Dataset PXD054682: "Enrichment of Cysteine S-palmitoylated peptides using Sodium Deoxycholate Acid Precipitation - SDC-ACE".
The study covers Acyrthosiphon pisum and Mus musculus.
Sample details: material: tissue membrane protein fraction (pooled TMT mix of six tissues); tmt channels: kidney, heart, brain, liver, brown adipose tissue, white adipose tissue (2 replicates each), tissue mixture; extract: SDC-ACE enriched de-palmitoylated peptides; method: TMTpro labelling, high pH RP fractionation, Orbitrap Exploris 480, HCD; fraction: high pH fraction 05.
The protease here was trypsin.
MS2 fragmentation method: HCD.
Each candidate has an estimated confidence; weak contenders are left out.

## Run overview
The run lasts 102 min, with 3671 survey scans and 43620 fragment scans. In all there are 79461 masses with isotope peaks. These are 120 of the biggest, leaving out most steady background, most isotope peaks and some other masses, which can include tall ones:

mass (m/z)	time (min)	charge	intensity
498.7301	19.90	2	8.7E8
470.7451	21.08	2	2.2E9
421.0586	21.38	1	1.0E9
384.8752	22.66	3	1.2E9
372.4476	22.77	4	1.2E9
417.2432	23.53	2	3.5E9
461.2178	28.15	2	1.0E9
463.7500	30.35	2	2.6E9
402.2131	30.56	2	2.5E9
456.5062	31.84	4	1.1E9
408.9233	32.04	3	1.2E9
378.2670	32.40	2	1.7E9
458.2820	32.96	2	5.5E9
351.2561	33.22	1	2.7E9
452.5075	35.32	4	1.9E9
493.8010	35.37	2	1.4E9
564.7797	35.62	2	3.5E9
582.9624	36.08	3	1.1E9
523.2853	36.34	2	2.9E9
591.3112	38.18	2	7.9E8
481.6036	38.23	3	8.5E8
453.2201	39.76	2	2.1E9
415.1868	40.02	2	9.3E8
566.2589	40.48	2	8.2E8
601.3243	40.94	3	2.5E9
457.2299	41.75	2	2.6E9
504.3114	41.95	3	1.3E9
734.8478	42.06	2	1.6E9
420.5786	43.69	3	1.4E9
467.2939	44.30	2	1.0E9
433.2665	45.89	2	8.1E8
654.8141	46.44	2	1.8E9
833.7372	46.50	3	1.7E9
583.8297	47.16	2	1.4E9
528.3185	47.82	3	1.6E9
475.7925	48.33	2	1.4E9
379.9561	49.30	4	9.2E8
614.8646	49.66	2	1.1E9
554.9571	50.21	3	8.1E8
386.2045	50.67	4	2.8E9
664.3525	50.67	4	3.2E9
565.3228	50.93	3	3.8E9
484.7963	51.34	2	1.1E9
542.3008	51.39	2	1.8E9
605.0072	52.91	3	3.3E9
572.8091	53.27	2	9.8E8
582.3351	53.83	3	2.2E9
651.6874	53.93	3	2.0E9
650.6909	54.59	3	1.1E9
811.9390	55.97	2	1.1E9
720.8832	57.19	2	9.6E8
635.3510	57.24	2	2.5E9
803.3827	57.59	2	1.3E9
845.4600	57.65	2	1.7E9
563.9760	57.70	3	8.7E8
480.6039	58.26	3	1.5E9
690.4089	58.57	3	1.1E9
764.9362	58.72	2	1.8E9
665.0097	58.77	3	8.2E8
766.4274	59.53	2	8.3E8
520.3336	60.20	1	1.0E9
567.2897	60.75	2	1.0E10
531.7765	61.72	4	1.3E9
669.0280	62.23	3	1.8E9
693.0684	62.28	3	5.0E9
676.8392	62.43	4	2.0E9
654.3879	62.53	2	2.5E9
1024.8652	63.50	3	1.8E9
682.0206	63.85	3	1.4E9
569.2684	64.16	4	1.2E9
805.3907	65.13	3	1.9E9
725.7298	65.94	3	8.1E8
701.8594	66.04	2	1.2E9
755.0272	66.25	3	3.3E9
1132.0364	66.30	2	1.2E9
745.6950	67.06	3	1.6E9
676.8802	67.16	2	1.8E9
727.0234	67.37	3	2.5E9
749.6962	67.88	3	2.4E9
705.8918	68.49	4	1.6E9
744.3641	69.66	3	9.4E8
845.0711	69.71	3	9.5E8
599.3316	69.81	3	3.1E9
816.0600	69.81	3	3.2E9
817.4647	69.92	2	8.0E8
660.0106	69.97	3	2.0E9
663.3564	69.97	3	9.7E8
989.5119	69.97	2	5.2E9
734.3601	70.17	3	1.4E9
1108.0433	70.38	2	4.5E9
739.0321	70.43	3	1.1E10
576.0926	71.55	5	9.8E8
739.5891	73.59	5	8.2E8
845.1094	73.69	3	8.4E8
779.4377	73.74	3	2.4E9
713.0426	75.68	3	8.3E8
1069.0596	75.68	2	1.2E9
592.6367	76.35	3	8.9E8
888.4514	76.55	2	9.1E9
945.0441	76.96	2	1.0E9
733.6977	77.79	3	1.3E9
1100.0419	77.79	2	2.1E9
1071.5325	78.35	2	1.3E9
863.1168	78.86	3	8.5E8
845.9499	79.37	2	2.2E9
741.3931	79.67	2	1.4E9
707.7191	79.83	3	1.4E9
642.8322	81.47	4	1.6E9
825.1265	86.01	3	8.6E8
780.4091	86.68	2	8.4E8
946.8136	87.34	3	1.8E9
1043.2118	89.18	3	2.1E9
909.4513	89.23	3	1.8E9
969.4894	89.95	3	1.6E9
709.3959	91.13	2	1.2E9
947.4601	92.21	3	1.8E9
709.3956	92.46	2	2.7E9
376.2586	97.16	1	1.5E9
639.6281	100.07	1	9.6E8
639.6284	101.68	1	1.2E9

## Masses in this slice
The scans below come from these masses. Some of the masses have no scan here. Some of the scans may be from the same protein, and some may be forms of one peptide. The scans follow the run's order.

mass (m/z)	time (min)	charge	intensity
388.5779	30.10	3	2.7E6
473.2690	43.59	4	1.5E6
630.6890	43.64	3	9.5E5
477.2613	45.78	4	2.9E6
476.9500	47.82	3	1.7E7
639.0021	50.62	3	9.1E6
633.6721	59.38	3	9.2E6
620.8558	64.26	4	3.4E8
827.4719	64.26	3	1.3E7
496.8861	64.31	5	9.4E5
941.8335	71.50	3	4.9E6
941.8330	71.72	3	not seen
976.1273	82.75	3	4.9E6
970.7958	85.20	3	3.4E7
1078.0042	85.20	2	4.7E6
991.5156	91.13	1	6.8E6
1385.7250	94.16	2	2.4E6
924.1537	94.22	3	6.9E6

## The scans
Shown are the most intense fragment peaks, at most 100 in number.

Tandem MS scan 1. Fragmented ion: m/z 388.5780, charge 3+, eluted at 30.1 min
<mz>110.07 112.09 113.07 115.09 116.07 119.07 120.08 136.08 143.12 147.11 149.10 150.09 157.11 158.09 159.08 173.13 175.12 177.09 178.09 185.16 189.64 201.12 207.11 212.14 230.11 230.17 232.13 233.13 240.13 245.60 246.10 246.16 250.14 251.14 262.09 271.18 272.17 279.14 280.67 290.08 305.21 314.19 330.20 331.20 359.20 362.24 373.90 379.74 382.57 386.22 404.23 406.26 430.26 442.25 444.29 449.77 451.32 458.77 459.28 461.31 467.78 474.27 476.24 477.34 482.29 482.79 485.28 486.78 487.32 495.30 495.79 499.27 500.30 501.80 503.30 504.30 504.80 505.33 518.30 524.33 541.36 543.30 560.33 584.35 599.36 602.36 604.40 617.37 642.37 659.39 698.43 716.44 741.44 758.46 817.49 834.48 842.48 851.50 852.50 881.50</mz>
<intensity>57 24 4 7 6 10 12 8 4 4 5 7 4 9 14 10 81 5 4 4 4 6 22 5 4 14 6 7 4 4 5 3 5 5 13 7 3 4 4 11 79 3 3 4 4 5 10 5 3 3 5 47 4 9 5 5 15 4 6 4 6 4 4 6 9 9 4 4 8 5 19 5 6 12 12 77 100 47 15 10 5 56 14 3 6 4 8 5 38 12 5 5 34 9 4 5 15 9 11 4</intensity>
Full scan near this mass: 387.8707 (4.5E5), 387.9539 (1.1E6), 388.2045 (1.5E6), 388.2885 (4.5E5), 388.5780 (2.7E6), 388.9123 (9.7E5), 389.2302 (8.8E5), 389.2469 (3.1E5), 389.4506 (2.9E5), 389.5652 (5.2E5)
Assignments:
112.09 → immonium R-NH3
157.11 → y_1-H2O
158.09 → y_1-NH3
175.12 → y_1
280.67 → y_4(2+)
305.21 → whole tag
314.19 → y_2-NH3
330.20 → y_5(2+)
379.74 → y_6(2+)
382.57 → precursor-H2O(3+)
386.22 → internal-TQR
406.26 → b_1
442.25 → y_3-NH3
459.28 → y_3
477.34 → a_2
485.28 → internal-VTQR
487.32 → b_2-H2O
505.33 → b_2
543.30 → y_4-NH3
560.33 → y_4
604.40 → b_3
642.37 → y_5-NH3
659.39 → y_5
741.44 → y_6-NH3
758.46 → y_6
Proposed sequence: [TMTpro]-TVVTQRR
Conf.: very high

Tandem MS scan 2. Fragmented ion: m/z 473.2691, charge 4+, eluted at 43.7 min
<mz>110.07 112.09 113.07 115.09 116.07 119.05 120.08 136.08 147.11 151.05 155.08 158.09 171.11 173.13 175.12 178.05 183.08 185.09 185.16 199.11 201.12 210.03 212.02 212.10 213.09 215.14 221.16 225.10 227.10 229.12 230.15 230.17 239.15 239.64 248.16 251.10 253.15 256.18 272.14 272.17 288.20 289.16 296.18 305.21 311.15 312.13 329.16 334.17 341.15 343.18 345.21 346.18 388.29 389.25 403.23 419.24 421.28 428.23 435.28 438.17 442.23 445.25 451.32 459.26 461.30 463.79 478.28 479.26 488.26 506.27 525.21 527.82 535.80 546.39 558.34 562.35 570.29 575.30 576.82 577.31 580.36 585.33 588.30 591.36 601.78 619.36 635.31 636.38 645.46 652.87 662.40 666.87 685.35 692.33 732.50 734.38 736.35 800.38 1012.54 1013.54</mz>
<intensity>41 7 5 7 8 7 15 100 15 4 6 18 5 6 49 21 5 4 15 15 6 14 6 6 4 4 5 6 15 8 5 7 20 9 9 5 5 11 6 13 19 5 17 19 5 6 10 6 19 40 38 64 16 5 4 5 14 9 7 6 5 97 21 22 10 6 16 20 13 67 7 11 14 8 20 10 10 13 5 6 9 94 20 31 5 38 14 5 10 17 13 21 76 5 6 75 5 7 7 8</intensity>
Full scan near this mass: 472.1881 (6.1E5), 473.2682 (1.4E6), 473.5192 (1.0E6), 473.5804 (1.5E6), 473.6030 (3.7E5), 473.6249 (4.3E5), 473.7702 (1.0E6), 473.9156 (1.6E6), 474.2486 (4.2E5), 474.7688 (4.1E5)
Assignments:
110.07 → immonium H
112.09 → immonium R-NH3
136.08 → immonium Y
158.09 → y_1-NH3
175.12 → y_1
185.16 → a_2
272.14 → y_2-NH3
289.16 → y_2
305.21 → whole tag
329.16 → y_3-NH3
346.18 → y_3
428.23 → y_4-NH3
435.28 → b_5(2+)
438.17 → internal-HGQD
445.25 → y_4
463.79 → b_6(2+)
527.82 → b_7(2+)
558.34 → y_5
576.82 → b_8-NH3(2+)
585.33 → b_8(2+)
645.46 → b_3
666.87 → b_9(2+)
732.50 → b_4
Proposed sequence: VLK[TMTpro]SHGQDYLVGNR
Conf.: very high

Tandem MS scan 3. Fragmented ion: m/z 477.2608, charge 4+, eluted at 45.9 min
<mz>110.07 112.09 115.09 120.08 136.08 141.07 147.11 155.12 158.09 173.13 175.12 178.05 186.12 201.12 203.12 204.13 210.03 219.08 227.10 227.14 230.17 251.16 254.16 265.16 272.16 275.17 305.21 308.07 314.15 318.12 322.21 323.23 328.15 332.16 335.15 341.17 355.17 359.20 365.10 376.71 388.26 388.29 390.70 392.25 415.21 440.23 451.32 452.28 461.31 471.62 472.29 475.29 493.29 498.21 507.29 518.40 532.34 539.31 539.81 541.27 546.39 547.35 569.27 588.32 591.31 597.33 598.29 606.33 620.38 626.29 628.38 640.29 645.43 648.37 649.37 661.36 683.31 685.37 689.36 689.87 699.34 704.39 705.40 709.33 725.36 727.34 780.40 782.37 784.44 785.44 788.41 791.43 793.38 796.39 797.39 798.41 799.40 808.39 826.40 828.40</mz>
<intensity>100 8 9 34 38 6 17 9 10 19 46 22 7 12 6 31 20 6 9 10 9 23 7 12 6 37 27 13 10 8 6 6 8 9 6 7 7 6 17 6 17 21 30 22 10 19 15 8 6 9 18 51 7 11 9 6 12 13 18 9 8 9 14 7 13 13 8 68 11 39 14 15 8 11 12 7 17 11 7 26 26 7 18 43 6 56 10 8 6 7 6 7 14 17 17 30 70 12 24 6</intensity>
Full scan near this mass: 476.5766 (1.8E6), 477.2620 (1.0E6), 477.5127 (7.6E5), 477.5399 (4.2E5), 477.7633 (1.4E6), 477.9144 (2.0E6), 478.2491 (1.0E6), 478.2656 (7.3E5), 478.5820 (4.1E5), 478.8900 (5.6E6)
Assignments:
110.07 → immonium H
112.09 → immonium R-NH3
136.08 → immonium Y
158.09 → y_1-NH3
175.12 → y_1
265.16 → b_2(2+)
305.21 → whole tag
392.25 → b_1
415.21 → b_5(2+)
539.31 → y_9(2+)
685.37 → y_6-NH3
689.36 → y_12(2+)
784.44 → y_7-NH3
Proposed sequence: [TMTpro]-SHGQDYLVGNRLSR
Conf.: high

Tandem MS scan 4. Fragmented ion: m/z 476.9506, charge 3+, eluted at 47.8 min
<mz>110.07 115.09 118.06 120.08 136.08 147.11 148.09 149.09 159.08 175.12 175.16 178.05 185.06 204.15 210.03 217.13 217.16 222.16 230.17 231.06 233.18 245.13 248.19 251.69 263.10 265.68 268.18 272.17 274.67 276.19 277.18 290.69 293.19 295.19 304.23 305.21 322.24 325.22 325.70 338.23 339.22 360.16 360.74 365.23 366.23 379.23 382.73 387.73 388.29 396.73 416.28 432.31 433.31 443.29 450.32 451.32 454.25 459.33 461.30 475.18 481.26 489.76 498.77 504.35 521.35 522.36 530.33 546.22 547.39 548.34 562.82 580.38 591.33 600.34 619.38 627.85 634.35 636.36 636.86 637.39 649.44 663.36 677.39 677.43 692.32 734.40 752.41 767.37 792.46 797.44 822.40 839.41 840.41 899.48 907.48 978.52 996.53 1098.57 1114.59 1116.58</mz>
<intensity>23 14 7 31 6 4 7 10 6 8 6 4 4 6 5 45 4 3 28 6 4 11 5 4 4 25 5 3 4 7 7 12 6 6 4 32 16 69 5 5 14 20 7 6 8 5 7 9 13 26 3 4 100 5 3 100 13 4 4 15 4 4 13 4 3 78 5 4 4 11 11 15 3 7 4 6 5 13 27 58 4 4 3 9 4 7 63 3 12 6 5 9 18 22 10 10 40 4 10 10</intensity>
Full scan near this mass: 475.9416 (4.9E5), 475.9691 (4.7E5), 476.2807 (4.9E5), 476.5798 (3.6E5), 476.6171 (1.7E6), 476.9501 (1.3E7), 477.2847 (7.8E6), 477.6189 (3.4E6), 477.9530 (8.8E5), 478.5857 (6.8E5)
Assignments:
120.08 → immonium F
217.13 → internal-PF-CO
217.16 → b_1(2+)
231.06 → internal-DD
245.13 → internal-PF
263.10 → internal-FD
265.68 → b_2(2+)
305.21 → whole tag
339.22 → b_3(2+)
360.16 → internal-PFD
387.73 → b_4-H2O(2+)
396.73 → b_4(2+)
433.31 → b_1
451.32 → y_1
454.25 → b_5(2+)
475.18 → internal-PFDD
489.76 → b_6(2+)
498.77 → y_6(2+)
504.35 → y_2-H2O
522.36 → y_2
546.22 → internal-PFDDA
619.38 → y_3-H2O
637.39 → y_3
649.44 → a_3
677.43 → b_3
734.40 → y_4-H2O
752.41 → y_4
792.46 → b_4
899.48 → y_5
907.48 → b_5
978.52 → b_6
996.53 → y_6
Proposed sequence: [TMTpro]-KPFDDAK[TMTpro]
Conf.: high

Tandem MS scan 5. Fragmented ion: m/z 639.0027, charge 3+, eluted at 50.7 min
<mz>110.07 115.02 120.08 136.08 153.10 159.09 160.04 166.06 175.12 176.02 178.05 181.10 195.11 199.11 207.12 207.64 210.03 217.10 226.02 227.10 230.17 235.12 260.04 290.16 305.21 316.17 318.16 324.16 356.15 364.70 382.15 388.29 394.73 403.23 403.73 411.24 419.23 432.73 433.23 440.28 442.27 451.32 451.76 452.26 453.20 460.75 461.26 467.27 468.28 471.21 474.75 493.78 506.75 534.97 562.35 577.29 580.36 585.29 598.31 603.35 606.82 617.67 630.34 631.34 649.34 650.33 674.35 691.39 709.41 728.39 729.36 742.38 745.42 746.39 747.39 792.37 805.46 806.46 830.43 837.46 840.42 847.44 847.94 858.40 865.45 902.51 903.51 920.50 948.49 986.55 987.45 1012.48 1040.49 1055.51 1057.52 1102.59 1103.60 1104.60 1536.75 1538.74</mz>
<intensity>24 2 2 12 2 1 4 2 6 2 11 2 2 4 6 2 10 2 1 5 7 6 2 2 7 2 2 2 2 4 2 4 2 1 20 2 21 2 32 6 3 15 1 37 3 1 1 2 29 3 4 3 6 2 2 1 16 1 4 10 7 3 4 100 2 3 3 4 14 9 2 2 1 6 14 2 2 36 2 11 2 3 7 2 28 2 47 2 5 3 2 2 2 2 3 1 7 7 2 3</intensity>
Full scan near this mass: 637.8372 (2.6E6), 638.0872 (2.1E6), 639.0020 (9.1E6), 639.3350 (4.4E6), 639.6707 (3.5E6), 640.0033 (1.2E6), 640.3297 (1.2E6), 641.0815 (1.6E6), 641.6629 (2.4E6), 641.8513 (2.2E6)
Assignments:
110.07 → immonium H
136.08 → immonium Y
195.11 → internal-PP
199.11 → internal-PE-CO
207.12 → internal-PH-CO
227.10 → internal-PE
235.12 → internal-PH
305.21 → whole tag
324.16 → internal-PPE
356.15 → internal-PEE
382.15 → internal-PHM[Oxidation]
394.73 → y_4-H2O(2+)
403.73 → y_4(2+)
433.23 → b_4(2+)
440.28 → a_1
451.32 → y_1
452.26 → y_5(2+)
453.20 → internal-PPEE
468.28 → b_1
506.75 → b_5(2+)
562.35 → y_2-H2O
580.36 → y_2
603.35 → a_2
617.67 → precursor-CH4SO(3+)
631.34 → b_2
691.39 → y_3-H2O
709.41 → y_3
728.39 → b_3
806.46 → y_4
837.46 → a_4
847.44 → b_4-H2O
865.45 → b_4
903.51 → y_5
948.49 → b_5-CH4SO
986.55 → y_6-CH4SO
1012.48 → b_5
Proposed sequence: [TMTpro]-YYPHM[Oxidation]PPEEK[TMTpro]
Conf.: very high

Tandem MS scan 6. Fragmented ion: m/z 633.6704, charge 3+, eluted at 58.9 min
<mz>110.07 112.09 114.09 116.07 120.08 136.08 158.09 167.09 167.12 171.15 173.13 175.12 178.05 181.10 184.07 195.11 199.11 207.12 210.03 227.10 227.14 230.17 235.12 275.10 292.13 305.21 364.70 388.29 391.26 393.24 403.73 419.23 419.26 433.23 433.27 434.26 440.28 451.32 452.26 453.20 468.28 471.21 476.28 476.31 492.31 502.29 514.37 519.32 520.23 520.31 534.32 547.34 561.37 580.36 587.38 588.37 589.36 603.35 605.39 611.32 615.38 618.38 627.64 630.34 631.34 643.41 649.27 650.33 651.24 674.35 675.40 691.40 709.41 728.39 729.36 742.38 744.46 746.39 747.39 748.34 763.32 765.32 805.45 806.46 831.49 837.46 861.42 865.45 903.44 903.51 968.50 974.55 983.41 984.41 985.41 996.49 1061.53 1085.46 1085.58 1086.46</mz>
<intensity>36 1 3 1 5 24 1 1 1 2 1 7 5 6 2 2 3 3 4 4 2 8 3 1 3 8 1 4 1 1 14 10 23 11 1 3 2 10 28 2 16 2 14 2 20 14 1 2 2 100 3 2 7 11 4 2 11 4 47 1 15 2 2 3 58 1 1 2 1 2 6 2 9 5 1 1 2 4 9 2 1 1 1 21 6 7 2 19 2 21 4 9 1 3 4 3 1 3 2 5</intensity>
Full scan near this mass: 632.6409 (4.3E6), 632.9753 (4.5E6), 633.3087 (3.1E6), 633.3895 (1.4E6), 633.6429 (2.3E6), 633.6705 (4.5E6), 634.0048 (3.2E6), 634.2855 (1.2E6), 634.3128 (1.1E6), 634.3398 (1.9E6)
Against scan 5, the neutral mass is about 16.00 Da lighter. The peaks in common include scan 5's b_4(2+), y_1, y_2, y_3, y_4, y_4(2+), y_5 and y_5(2+). Shifted by that mass: scan 5's b_5 to 996.49.
Assignments:
110.07 → immonium H
136.08 → immonium Y
305.21 → whole tag
403.73 → y_4(2+)
433.23 → b_4(2+)
440.28 → a_1
451.32 → y_1
452.26 → y_5(2+)
453.20 → internal-PPEE
468.28 → b_1
580.36 → y_2
603.35 → a_2
631.34 → b_2
691.40 → y_3-H2O
709.41 → y_3
728.39 → b_3
806.46 → y_4
837.46 → a_4
865.45 → b_4
903.51 → y_5
968.50 → a_5
996.49 → b_5
Proposed sequence: [TMTpro]-YYPHMPPEEK[TMTpro]
Conf.: very high

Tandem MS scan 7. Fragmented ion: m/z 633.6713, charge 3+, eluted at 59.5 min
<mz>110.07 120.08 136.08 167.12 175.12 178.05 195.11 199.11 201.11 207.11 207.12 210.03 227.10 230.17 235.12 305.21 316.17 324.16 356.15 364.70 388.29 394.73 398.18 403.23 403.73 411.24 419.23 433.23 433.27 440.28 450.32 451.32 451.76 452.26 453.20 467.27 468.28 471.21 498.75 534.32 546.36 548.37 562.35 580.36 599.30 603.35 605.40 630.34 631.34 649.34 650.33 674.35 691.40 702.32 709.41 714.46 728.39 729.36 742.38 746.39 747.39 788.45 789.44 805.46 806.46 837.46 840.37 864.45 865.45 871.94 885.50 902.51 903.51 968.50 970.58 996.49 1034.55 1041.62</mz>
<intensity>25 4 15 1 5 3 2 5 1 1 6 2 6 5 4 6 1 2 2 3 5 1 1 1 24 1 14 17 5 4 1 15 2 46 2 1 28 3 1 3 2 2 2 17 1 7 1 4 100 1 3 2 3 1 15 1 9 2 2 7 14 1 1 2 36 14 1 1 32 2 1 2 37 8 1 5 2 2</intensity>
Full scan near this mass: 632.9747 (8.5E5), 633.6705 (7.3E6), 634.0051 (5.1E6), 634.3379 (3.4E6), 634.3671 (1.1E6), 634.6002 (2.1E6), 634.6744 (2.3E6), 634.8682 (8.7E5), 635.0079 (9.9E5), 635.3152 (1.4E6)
Same precursor as scan 6. Recurring here: that scan's b_5, y_1, y_2, y_3, y_4, y_4(2+), y_5 and y_5(2+).
Assignments:
110.07 → immonium H
136.08 → immonium Y
167.12 → internal-PP-CO
195.11 → internal-PP
199.11 → internal-PE-CO
207.12 → internal-PH-CO
227.10 → internal-PE
235.12 → internal-PH
305.21 → whole tag
324.16 → internal-PPE
356.15 → internal-PEE
394.73 → y_4-H2O(2+)
398.18 → internal-YPH
403.73 → y_4(2+)
433.23 → b_4(2+)
440.28 → a_1
451.32 → y_1
452.26 → y_5(2+)
453.20 → internal-PPEE
468.28 → b_1
498.75 → b_5(2+)
562.35 → y_2-H2O
580.36 → y_2
603.35 → a_2
631.34 → b_2
691.40 → y_3-H2O
709.41 → y_3
728.39 → b_3
788.45 → y_4-H2O
806.46 → y_4
837.46 → a_4
865.45 → b_4
885.50 → y_5-H2O
903.51 → y_5
968.50 → a_5
996.49 → b_5
1034.55 → y_6
Proposed sequence: [TMTpro]-YYPHMPPEEK[TMTpro]
Conf.: very high

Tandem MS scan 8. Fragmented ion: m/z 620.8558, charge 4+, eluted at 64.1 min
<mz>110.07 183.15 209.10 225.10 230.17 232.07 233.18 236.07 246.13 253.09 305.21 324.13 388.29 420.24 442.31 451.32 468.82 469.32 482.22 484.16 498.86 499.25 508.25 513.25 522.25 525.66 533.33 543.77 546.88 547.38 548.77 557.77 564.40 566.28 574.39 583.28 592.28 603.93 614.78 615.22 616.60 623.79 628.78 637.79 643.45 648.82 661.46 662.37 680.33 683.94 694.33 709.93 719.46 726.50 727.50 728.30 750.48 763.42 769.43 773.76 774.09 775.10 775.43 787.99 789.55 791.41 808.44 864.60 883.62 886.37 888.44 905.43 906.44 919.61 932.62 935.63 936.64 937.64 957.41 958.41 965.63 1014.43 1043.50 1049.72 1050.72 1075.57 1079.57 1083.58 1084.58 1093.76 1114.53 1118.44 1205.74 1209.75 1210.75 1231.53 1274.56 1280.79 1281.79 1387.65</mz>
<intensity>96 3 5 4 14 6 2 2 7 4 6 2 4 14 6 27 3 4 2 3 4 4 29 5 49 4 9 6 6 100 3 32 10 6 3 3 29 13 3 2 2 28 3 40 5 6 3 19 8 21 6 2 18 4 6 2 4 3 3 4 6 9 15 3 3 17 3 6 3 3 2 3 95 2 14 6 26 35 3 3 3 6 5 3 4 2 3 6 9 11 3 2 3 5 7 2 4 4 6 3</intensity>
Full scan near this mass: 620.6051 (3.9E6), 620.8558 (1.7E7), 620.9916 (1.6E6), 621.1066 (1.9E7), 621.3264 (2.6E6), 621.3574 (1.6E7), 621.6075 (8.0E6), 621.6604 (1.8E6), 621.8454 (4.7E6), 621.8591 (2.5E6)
Assignments:
110.07 → immonium H
209.10 → internal-HA
225.10 → internal-DH-CO
232.07 → internal-AC[Carbamidomethyl]
253.09 → internal-DH
305.21 → whole tag
324.13 → internal-DHA
420.24 → b_1
442.31 → y_2(2+)
451.32 → y_1
482.22 → internal-HAC[Carbamidomethyl]I
484.16 → internal-DHAC[Carbamidomethyl]
498.86 → y_3(2+)
513.25 → b_6-H2O(2+)
522.25 → b_6(2+)
525.66 → y_8(3+)
533.33 → b_2
547.38 → y_4(2+)
548.77 → b_7-H2O(2+)
557.77 → b_7(2+)
603.93 → y_5(2+)
616.60 → precursor-NH3(4+)
628.78 → b_8-H2O(2+)
637.79 → b_8(2+)
643.45 → internal-PIK[TMTpro]
662.37 → b_3
683.94 → y_6(2+)
694.33 → b_9(2+)
719.46 → y_7(2+)
763.42 → a_4
787.99 → y_8(2+)
791.41 → b_4
883.62 → y_2
906.44 → b_5
1043.50 → b_6
1093.76 → y_4
1114.53 → b_7
1274.56 → b_8
1387.65 → b_9
Proposed sequence: [TMTpro]-DLEEDHAC[Carbamidomethyl]IPIK[TMTpro]K[TMTpro]
Conf.: very high

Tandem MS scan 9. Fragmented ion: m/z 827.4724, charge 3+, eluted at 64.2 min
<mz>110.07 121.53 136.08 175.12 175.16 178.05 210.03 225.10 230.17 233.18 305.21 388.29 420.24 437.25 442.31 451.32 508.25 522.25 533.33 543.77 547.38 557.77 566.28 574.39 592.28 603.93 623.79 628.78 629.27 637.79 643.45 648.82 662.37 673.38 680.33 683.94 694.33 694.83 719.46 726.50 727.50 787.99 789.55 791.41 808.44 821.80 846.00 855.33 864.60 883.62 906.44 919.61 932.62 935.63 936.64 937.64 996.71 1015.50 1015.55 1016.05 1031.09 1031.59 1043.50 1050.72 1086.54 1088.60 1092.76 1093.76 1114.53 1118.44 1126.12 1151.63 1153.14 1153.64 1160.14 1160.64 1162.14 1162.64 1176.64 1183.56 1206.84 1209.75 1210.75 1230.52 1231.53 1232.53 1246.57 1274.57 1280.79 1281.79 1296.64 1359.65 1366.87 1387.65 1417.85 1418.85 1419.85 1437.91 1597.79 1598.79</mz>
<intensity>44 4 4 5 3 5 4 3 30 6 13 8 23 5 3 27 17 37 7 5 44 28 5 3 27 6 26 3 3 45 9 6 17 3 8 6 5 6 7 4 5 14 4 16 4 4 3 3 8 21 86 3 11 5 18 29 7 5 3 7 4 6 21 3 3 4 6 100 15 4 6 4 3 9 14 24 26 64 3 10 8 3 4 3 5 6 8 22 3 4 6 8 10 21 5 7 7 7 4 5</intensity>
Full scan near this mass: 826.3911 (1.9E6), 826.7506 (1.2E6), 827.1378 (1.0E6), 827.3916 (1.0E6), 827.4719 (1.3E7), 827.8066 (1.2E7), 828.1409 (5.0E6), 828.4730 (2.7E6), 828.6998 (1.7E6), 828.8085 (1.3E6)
The same neutral mass as scan 8, in a different charge state and at about the same time. Recurring here: scan 8's y_2, y_2(2+), y_4, y_4(2+), y_5(2+), y_6(2+), y_7(2+) and y_8(2+).
Assignments:
110.07 → immonium H
305.21 → whole tag
420.24 → b_1
442.31 → y_2(2+)
451.32 → y_1
522.25 → b_6(2+)
533.33 → b_2
547.38 → y_4(2+)
557.77 → b_7(2+)
603.93 → y_5(2+)
628.78 → b_8-H2O(2+)
637.79 → b_8(2+)
643.45 → internal-PIK[TMTpro]
662.37 → b_3
683.94 → y_6(2+)
694.33 → b_9(2+)
694.83 → b_9(2+) 13C
719.46 → y_7(2+)
787.99 → y_8(2+)
791.41 → b_4
821.80 → precursor-NH3(3+)
883.62 → y_2
906.44 → b_5
996.71 → y_3
1015.50 → a_6
1015.55 → b_12(2+)
1031.09 → y_12(2+)
1031.59 → y_12(2+) 13C
1043.50 → b_6
1086.54 → a_7
1093.76 → y_4
1114.53 → b_7
1206.84 → y_5
1246.57 → a_8
1274.57 → b_8
1359.65 → a_9
1366.87 → y_6
1387.65 → b_9
1437.91 → y_7
1597.79 → b_11
1598.79 → b_11 13C
Proposed sequence: [TMTpro]-DLEEDHAC[Carbamidomethyl]IPIK[TMTpro]K[TMTpro]
Conf.: very high

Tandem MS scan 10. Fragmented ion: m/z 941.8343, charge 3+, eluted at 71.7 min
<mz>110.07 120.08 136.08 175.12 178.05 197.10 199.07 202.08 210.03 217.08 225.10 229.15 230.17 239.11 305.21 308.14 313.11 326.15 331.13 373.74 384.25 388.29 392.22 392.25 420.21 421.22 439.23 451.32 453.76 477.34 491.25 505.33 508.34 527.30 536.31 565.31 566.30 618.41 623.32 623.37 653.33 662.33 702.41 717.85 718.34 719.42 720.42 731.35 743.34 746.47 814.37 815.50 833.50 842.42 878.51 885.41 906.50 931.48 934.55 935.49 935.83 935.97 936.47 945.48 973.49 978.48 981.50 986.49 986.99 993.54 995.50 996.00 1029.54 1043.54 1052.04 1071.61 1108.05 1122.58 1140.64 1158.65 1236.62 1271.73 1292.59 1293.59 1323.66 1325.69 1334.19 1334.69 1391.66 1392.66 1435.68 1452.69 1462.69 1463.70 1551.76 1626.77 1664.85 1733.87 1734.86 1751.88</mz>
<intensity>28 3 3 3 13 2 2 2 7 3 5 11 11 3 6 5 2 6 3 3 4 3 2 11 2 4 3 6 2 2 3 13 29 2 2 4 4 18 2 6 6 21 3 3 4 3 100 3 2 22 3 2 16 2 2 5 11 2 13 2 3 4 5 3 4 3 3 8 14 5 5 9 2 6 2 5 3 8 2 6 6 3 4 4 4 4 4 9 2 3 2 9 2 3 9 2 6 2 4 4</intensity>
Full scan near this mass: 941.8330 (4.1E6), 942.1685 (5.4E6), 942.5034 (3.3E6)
Assignments:
110.07 → immonium H
197.10 → internal-SH-CO
199.07 → internal-SE-H2O
202.08 → internal-NS
217.08 → internal-SE
225.10 → internal-SH
239.11 → internal-HT
305.21 → whole tag
308.14 → internal-SHT-H2O
313.11 → internal-SEN-H2O
326.15 → internal-SHT
331.13 → internal-SEN
392.25 → b_1
439.23 → internal-ISHT
451.32 → y_1
477.34 → a_2
505.33 → b_2
508.34 → y_2
527.30 → y_7-H2O(2+)
536.31 → y_7(2+)
618.41 → b_3
623.37 → y_3
702.41 → y_4-H2O
720.42 → y_4
746.47 → b_4
833.50 → y_5
878.51 → a_5
906.50 → b_5
934.55 → y_6
935.83 → precursor-NH3(3+)
935.97 → b_14-H2O(2+)
936.47 → b_14-H2O(2+) 13C
986.49 → b_15-H2O(2+)
986.99 → b_15-H2O(2+) 13C
993.54 → b_6
995.50 → b_15(2+)
996.00 → b_15(2+) 13C
1043.54 → b_16-NH3(2+)
1052.04 → b_16(2+)
1071.61 → y_7
1122.58 → b_7
1140.64 → y_8-H2O
1158.65 → y_8
1236.62 → b_8
1271.73 → y_9
1323.66 → b_9
1435.68 → b_10-NH3
1452.69 → b_10
1551.76 → b_11
1664.85 → b_12
1733.87 → b_13-H2O
1734.86 → b_13-NH3
1751.88 → b_13
Proposed sequence: [TMTpro]-SILQC[Carbamidomethyl]SENSEVISHTIPN[Deamidated]GK[TMTpro] as its M+1 isotope
Conf.: high

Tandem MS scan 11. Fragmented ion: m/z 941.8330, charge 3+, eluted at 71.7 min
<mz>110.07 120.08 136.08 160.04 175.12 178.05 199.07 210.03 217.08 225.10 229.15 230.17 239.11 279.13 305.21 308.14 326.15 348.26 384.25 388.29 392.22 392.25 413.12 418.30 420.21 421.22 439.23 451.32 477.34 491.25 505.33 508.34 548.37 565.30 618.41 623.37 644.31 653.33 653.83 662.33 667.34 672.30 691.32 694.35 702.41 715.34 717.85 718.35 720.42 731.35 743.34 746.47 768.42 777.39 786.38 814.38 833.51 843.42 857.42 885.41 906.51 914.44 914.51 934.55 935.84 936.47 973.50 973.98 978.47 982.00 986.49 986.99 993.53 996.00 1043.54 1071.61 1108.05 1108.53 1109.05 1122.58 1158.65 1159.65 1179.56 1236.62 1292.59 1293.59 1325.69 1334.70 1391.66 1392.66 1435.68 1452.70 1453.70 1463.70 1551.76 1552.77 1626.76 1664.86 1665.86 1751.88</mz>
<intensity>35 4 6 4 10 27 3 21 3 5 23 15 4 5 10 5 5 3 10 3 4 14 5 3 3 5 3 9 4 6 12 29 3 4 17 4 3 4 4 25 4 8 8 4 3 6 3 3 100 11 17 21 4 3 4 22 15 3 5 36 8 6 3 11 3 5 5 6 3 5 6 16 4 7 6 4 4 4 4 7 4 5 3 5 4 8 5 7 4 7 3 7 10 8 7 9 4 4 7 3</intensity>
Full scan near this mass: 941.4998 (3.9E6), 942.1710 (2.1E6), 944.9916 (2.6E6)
Assignments:
110.07 → immonium H
199.07 → internal-SE-H2O
217.08 → internal-SE
225.10 → internal-SH
239.11 → internal-HT
305.21 → whole tag
308.14 → internal-SHT-H2O
326.15 → internal-SHT
392.25 → b_1
439.23 → internal-ISHT
451.32 → y_1
477.34 → a_2
505.33 → b_2
508.34 → y_2
618.41 → b_3
623.37 → y_3
702.41 → y_4-H2O
720.42 → y_4
746.47 → b_4
833.51 → y_5
906.51 → b_5
934.55 → y_6
986.49 → b_15-H2O(2+)
986.99 → b_15-H2O(2+) 13C
993.53 → b_6
1071.61 → y_7
1122.58 → b_7
1158.65 → y_8
1159.65 → y_8 13C
1236.62 → b_8
1435.68 → b_10-NH3
1452.70 → b_10
1453.70 → b_10 13C
1551.76 → b_11
1552.77 → b_11 13C
1664.86 → b_12
1665.86 → b_12 13C
1751.88 → b_13
Proposed sequence: [TMTpro]-SILQC[Carbamidomethyl]SENSEVISHTIPN[Deamidated]GK[TMTpro] as its M+1 isotope
Conf.: high

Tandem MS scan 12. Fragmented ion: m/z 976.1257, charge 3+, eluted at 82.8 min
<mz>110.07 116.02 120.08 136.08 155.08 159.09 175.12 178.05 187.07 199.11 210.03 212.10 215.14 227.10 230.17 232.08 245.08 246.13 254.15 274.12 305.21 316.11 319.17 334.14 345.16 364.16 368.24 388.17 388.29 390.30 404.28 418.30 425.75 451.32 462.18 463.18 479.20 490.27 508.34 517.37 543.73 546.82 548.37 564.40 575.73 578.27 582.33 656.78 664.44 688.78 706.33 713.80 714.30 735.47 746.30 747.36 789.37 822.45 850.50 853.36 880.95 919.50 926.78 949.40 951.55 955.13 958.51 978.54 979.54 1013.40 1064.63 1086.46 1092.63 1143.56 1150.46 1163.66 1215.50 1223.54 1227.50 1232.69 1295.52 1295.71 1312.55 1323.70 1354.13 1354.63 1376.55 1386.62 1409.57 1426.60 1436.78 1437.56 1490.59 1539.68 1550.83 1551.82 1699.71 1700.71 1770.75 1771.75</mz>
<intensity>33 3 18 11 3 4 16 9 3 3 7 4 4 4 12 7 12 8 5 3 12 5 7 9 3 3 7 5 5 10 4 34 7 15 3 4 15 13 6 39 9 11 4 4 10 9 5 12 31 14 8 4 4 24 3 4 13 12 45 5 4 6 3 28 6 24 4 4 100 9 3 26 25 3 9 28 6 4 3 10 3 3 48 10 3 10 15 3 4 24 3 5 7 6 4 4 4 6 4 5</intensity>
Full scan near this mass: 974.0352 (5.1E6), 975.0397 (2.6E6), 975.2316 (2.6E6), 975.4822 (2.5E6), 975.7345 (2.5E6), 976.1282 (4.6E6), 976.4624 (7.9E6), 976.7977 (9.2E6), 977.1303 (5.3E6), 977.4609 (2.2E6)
Assignments:
110.07 → immonium H
120.08 → immonium F
175.12 → y_1
187.07 → internal-AD
199.11 → internal-PE-CO
212.10 → internal-NP
227.10 → internal-PE
232.08 → internal-AC[Carbamidomethyl]
245.08 → internal-DE
246.13 → internal-C[Carbamidomethyl]I-CO
274.12 → internal-C[Carbamidomethyl]I
305.21 → whole tag
316.11 → internal-ADE
319.17 → y_3
334.14 → internal-FAD
345.16 → y_6-NH3(2+)
364.16 → internal-PEH
388.17 → internal-C[Carbamidomethyl]IN
390.30 → a_1
418.30 → b_1
462.18 → y_4-NH3
463.18 → internal-FADE
479.20 → y_4
517.37 → b_2
543.73 → y_9-CH4SO(2+)
575.73 → y_9(2+)
578.27 → y_5
656.78 → y_11-CH4SO(2+)
664.44 → b_3
688.78 → y_11(2+)
706.33 → y_6
735.47 → b_4
789.37 → y_7-CH4SO
850.50 → b_5
853.36 → y_7
949.40 → y_8-CH4SO
951.55 → a_6
979.54 → b_6
1013.40 → y_8
1064.63 → a_7
1086.46 → y_9-CH4SO
1092.63 → b_7
1150.46 → y_9
1163.66 → b_8
1215.50 → y_10-CH4SO
1295.71 → a_9
1312.55 → y_11-CH4SO
1323.70 → b_9
1376.55 → y_11
1426.60 → y_12-CH4SO
1436.78 → b_10
1490.59 → y_12
1539.68 → y_13-CH4SO
1550.83 → b_11
1551.82 → b_11 13C
1699.71 → y_14-CH4SO
1700.71 → y_14-CH4SO 13C
1770.75 → y_15-CH4SO
1771.75 → y_15-CH4SO 13C
Proposed sequence: [TMTpro]-IVFADEIAC[Carbamidomethyl]INPEHC[Carbamidomethyl]M[Oxidation]QVC[Carbamidomethyl]GSR
Conf.: very high

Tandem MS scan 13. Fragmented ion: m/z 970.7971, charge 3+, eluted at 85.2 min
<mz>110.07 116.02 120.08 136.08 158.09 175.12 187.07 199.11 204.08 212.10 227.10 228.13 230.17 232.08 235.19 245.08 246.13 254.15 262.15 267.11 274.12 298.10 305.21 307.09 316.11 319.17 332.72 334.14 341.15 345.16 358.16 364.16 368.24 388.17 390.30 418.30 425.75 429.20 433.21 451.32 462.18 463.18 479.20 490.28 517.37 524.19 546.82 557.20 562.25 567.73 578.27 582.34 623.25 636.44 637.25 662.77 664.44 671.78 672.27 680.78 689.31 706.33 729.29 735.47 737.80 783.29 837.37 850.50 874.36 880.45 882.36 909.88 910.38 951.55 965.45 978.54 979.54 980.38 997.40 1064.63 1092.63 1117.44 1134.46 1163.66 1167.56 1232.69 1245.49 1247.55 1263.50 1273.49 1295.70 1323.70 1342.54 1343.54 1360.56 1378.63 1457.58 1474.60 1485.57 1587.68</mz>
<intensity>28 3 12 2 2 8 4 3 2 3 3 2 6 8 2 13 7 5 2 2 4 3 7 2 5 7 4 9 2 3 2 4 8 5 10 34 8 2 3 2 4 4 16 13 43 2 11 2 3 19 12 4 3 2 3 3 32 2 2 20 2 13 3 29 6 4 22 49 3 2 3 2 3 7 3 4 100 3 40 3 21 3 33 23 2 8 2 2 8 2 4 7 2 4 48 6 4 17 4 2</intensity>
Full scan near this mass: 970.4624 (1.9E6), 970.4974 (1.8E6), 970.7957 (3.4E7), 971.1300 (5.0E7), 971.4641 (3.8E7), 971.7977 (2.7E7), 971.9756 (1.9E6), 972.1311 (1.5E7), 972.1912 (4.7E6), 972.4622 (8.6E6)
Compared with scan 12, the neutral mass is about 15.99 Da lighter. Shared peaks include scan 12's b_7, b_8, b_9, y_1, y_3, y_4, y_5 and y_6. Shifted by that mass, divided by the ion's charge: scan 12's y_7 to 837.37, y_8 to 997.40, y_9 to 1134.46, y_9(2+) to 567.73, y_11 to 1360.56.
Assignments:
110.07 → immonium H
120.08 → immonium F
158.09 → y_1-NH3
175.12 → y_1
187.07 → internal-AD
199.11 → internal-PE-CO
204.08 → internal-AC[Carbamidomethyl]-CO
212.10 → internal-NP
227.10 → internal-PE
228.13 → internal-IN
232.08 → internal-AC[Carbamidomethyl]
245.08 → internal-DE
246.13 → internal-C[Carbamidomethyl]I-CO
262.15 → y_2
267.11 → internal-EH
274.12 → internal-C[Carbamidomethyl]I
298.10 → internal-HC[Carbamidomethyl]
305.21 → whole tag
316.11 → internal-ADE
319.17 → y_3
334.14 → internal-FAD
341.15 → internal-NPE
345.16 → y_6-NH3(2+)
358.16 → internal-DEI
364.16 → internal-PEH
388.17 → internal-C[Carbamidomethyl]IN
390.30 → a_1
418.30 → b_1
429.20 → internal-ADEI
433.21 → internal-VFAD
462.18 → y_4-NH3
463.18 → internal-FADE
479.20 → y_4
517.37 → b_2
524.19 → internal-PEHC[Carbamidomethyl]
557.20 → internal-HC[Carbamidomethyl]MQ
567.73 → y_9(2+)
578.27 → y_5
623.25 → y_10-H2O(2+)
636.44 → a_3
664.44 → b_3
671.78 → y_11-H2O(2+)
672.27 → y_11-NH3(2+)
680.78 → y_11(2+)
689.31 → y_6-NH3
706.33 → y_6
729.29 → y_12-NH3(2+)
735.47 → b_4
737.80 → y_12(2+)
783.29 → internal-PEHC[Carbamidomethyl]MQ
837.37 → y_7
850.50 → b_5
874.36 → y_14(2+)
909.88 → y_15(2+)
910.38 → y_15(2+) 13C
951.55 → a_6
979.54 → b_6
980.38 → y_8-NH3
997.40 → y_8
1064.63 → a_7
1092.63 → b_7
1117.44 → y_9-NH3
1134.46 → y_9
1163.66 → b_8
1245.49 → y_10-H2O
1263.50 → y_10
1295.70 → a_9
1323.70 → b_9
1342.54 → y_11-H2O
1343.54 → y_11-NH3
1360.56 → y_11
1457.58 → y_12-NH3
1474.60 → y_12
1587.68 → y_13
Proposed sequence: [TMTpro]-IVFADEIAC[Carbamidomethyl]INPEHC[Carbamidomethyl]MQVC[Carbamidomethyl]GSR
Conf.: very high

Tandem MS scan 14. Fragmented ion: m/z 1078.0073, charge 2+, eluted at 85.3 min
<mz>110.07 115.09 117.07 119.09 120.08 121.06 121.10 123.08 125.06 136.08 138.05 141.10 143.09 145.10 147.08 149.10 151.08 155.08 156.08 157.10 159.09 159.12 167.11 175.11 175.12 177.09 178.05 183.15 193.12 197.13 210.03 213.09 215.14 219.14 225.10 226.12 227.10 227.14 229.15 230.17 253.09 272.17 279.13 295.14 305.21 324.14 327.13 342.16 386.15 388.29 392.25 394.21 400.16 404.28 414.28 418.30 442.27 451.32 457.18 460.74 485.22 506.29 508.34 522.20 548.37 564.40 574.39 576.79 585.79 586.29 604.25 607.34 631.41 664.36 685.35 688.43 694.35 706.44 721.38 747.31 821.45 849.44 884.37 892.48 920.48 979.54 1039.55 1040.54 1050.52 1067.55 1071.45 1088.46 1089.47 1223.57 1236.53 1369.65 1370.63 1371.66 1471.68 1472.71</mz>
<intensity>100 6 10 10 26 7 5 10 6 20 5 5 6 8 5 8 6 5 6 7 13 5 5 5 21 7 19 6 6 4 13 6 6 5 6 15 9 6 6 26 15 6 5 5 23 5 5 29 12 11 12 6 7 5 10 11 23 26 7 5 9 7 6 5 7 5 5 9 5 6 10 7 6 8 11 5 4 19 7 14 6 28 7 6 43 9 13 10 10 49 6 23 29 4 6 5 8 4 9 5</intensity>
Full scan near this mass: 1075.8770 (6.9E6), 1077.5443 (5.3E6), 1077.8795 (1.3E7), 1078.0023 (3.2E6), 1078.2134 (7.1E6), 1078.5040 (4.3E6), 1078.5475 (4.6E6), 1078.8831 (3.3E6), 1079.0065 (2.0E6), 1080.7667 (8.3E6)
Assignments:
110.07 → immonium H
120.08 → immonium F
159.09 → immonium W
305.21 → whole tag
324.14 → y_2-H2O
342.16 → y_2
386.15 → internal-PQC[Carbamidomethyl]
392.25 → b_1
400.16 → internal-FDH
457.18 → y_3
485.22 → internal-PQC[Carbamidomethyl]V
506.29 → b_2
522.20 → internal-C[Carbamidomethyl]VFD
604.25 → y_4
607.34 → b_3
664.36 → b_4
721.38 → b_5
747.31 → internal-PQC[Carbamidomethyl]VFD
821.45 → a_6
849.44 → b_6
892.48 → a_7
920.48 → b_7
1039.55 → a_8
1050.52 → b_8-NH3
1067.55 → b_8
1088.46 → y_8
1089.47 → y_8 13C
Proposed sequence: [TMTpro]-SNTGGQAFPQC[Carbamidomethyl]VFDHW
Conf.: very high

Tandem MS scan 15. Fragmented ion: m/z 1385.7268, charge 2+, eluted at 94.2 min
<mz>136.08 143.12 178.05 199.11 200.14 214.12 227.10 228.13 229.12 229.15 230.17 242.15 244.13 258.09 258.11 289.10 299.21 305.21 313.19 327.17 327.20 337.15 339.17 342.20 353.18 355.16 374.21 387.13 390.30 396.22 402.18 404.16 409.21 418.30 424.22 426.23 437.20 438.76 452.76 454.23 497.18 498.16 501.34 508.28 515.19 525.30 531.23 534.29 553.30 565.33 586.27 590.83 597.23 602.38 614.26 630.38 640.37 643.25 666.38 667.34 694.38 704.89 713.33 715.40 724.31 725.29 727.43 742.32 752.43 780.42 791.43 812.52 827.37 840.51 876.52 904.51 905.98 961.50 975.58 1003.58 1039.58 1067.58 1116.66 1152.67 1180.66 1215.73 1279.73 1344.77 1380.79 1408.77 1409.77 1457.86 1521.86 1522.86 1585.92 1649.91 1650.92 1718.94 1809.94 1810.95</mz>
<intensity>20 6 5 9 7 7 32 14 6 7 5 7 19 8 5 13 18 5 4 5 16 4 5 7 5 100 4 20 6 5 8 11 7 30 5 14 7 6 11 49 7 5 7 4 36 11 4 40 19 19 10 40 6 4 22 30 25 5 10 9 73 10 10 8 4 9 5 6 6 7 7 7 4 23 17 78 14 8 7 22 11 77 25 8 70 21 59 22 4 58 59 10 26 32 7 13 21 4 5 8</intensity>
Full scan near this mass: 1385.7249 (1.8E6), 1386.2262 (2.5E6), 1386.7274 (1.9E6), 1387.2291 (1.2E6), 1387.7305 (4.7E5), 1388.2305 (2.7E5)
Assignments:
136.08 → immonium Y
214.12 → internal-VGG
228.13 → internal-GGI
305.21 → whole tag
313.19 → internal-VVGG
327.20 → internal-QVV
337.15 → internal-PEQ-H2O
342.20 → internal-LVE
355.16 → internal-PEQ
374.21 → internal-PIY
387.13 → internal-C[Carbamidomethyl]PE
390.30 → a_1
402.18 → internal-IQC[Carbamidomethyl]
409.21 → y_4
418.30 → b_1
454.23 → internal-PEQV
501.34 → b_2-CH4SO
508.28 → y_5
515.19 → internal-QC[Carbamidomethyl]PE
531.23 → internal-EIQC[Carbamidomethyl]
553.30 → internal-PEQVV
565.33 → b_2
630.38 → b_3-CH4SO
666.38 → a_3
694.38 → b_3
715.40 → internal-PIYLVE
727.43 → b_4-CH4SO
791.43 → b_4
840.51 → b_5-CH4SO
876.52 → a_5
904.51 → b_5
961.50 → y_9
1003.58 → b_6-CH4SO
1039.58 → a_6
1067.58 → b_6
1116.66 → b_7-CH4SO
1152.67 → a_7
1180.66 → b_7
1215.73 → b_8-CH4SO
1279.73 → b_8
1344.77 → b_9-CH4SO
1408.77 → b_9
1409.77 → b_9 13C
1457.86 → b_10-CH4SO
1521.86 → b_10
1522.86 → b_10 13C
1585.92 → b_11-CH4SO
1649.91 → b_11
1650.92 → b_11 13C
1809.94 → b_12
1810.95 → b_12 13C
Proposed sequence: [TMTpro]-LM[Oxidation]EPIYLVEIQC[Carbamidomethyl]PEQVVGGIY
Conf.: very high

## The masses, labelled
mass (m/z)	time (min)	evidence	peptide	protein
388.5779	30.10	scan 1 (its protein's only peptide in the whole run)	[TMTpro]-TVVTQRR	Adora1 (rests on one peptide)
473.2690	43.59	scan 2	VLK[TMTpro]SHGQDYLVGNR	Gsta3 (or a close relative)
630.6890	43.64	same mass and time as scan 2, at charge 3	VLK[TMTpro]SHGQDYLVGNR	Gsta3 (or a close relative)
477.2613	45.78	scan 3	[TMTpro]-SHGQDYLVGNRLSR	Gsta3
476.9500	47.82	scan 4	[TMTpro]-KPFDDAK[TMTpro]	Gsta3
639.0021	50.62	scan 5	[TMTpro]-YYPHM[Oxidation]PPEEK[TMTpro]	Gsta3
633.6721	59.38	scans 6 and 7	[TMTpro]-YYPHMPPEEK[TMTpro]	Gsta3
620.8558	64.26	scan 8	[TMTpro]-DLEEDHAC[Carbamidomethyl]IPIK[TMTpro]K[TMTpro]	Eef2
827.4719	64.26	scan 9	[TMTpro]-DLEEDHAC[Carbamidomethyl]IPIK[TMTpro]K[TMTpro]	Eef2
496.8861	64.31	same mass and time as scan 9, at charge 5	[TMTpro]-DLEEDHAC[Carbamidomethyl]IPIK[TMTpro]K[TMTpro]	Eef2
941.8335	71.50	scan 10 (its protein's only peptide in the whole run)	[TMTpro]-SILQC[Carbamidomethyl]SENSEVISHTIPN[Deamidated]GK[TMTpro] as its M+1 isotope	Slc5a3 (rests on one peptide)
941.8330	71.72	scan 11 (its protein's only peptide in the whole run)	[TMTpro]-SILQC[Carbamidomethyl]SENSEVISHTIPN[Deamidated]GK[TMTpro] as its M+1 isotope	Slc5a3 (rests on one peptide)
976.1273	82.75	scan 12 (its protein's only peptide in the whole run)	[TMTpro]-IVFADEIAC[Carbamidomethyl]INPEHC[Carbamidomethyl]M[Oxidation]QVC[Carbamidomethyl]GSR	Slc5a3 (rests on one peptide)
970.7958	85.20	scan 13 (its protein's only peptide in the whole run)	[TMTpro]-IVFADEIAC[Carbamidomethyl]INPEHC[Carbamidomethyl]MQVC[Carbamidomethyl]GSR	Slc5a3 (rests on one peptide)
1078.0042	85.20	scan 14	[TMTpro]-SNTGGQAFPQC[Carbamidomethyl]VFDHW	Eef2
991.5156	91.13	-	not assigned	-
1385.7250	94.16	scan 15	[TMTpro]-LM[Oxidation]EPIYLVEIQC[Carbamidomethyl]PEQVVGGIY	Eef2
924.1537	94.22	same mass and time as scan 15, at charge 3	[TMTpro]-LM[Oxidation]EPIYLVEIQC[Carbamidomethyl]PEQVVGGIY	Eef2

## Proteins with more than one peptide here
- Scans 2, 3, 4, 5, 6 and 7: 4 peptides of Glutathione S-transferase A3 (Gsta3, P30115). These scans cover residues 108-117, 139-155 and 205-211 of its 221 residues. 1 of the peptides could also come from a close relative.
- Scans 8, 9, 14 and 15: 3 peptides of Elongation factor 2 (Eef2, P58252). These scans cover residues 560-572, 740-760 and 802-817 of its 858 residues.
- Scans 10, 11, 12 and 13: 2 peptides of Sodium/myo-inositol cotransporter (Slc5a3, Q9JKZ2). These scans cover residues 322-343 and 571-590 of its 718 residues.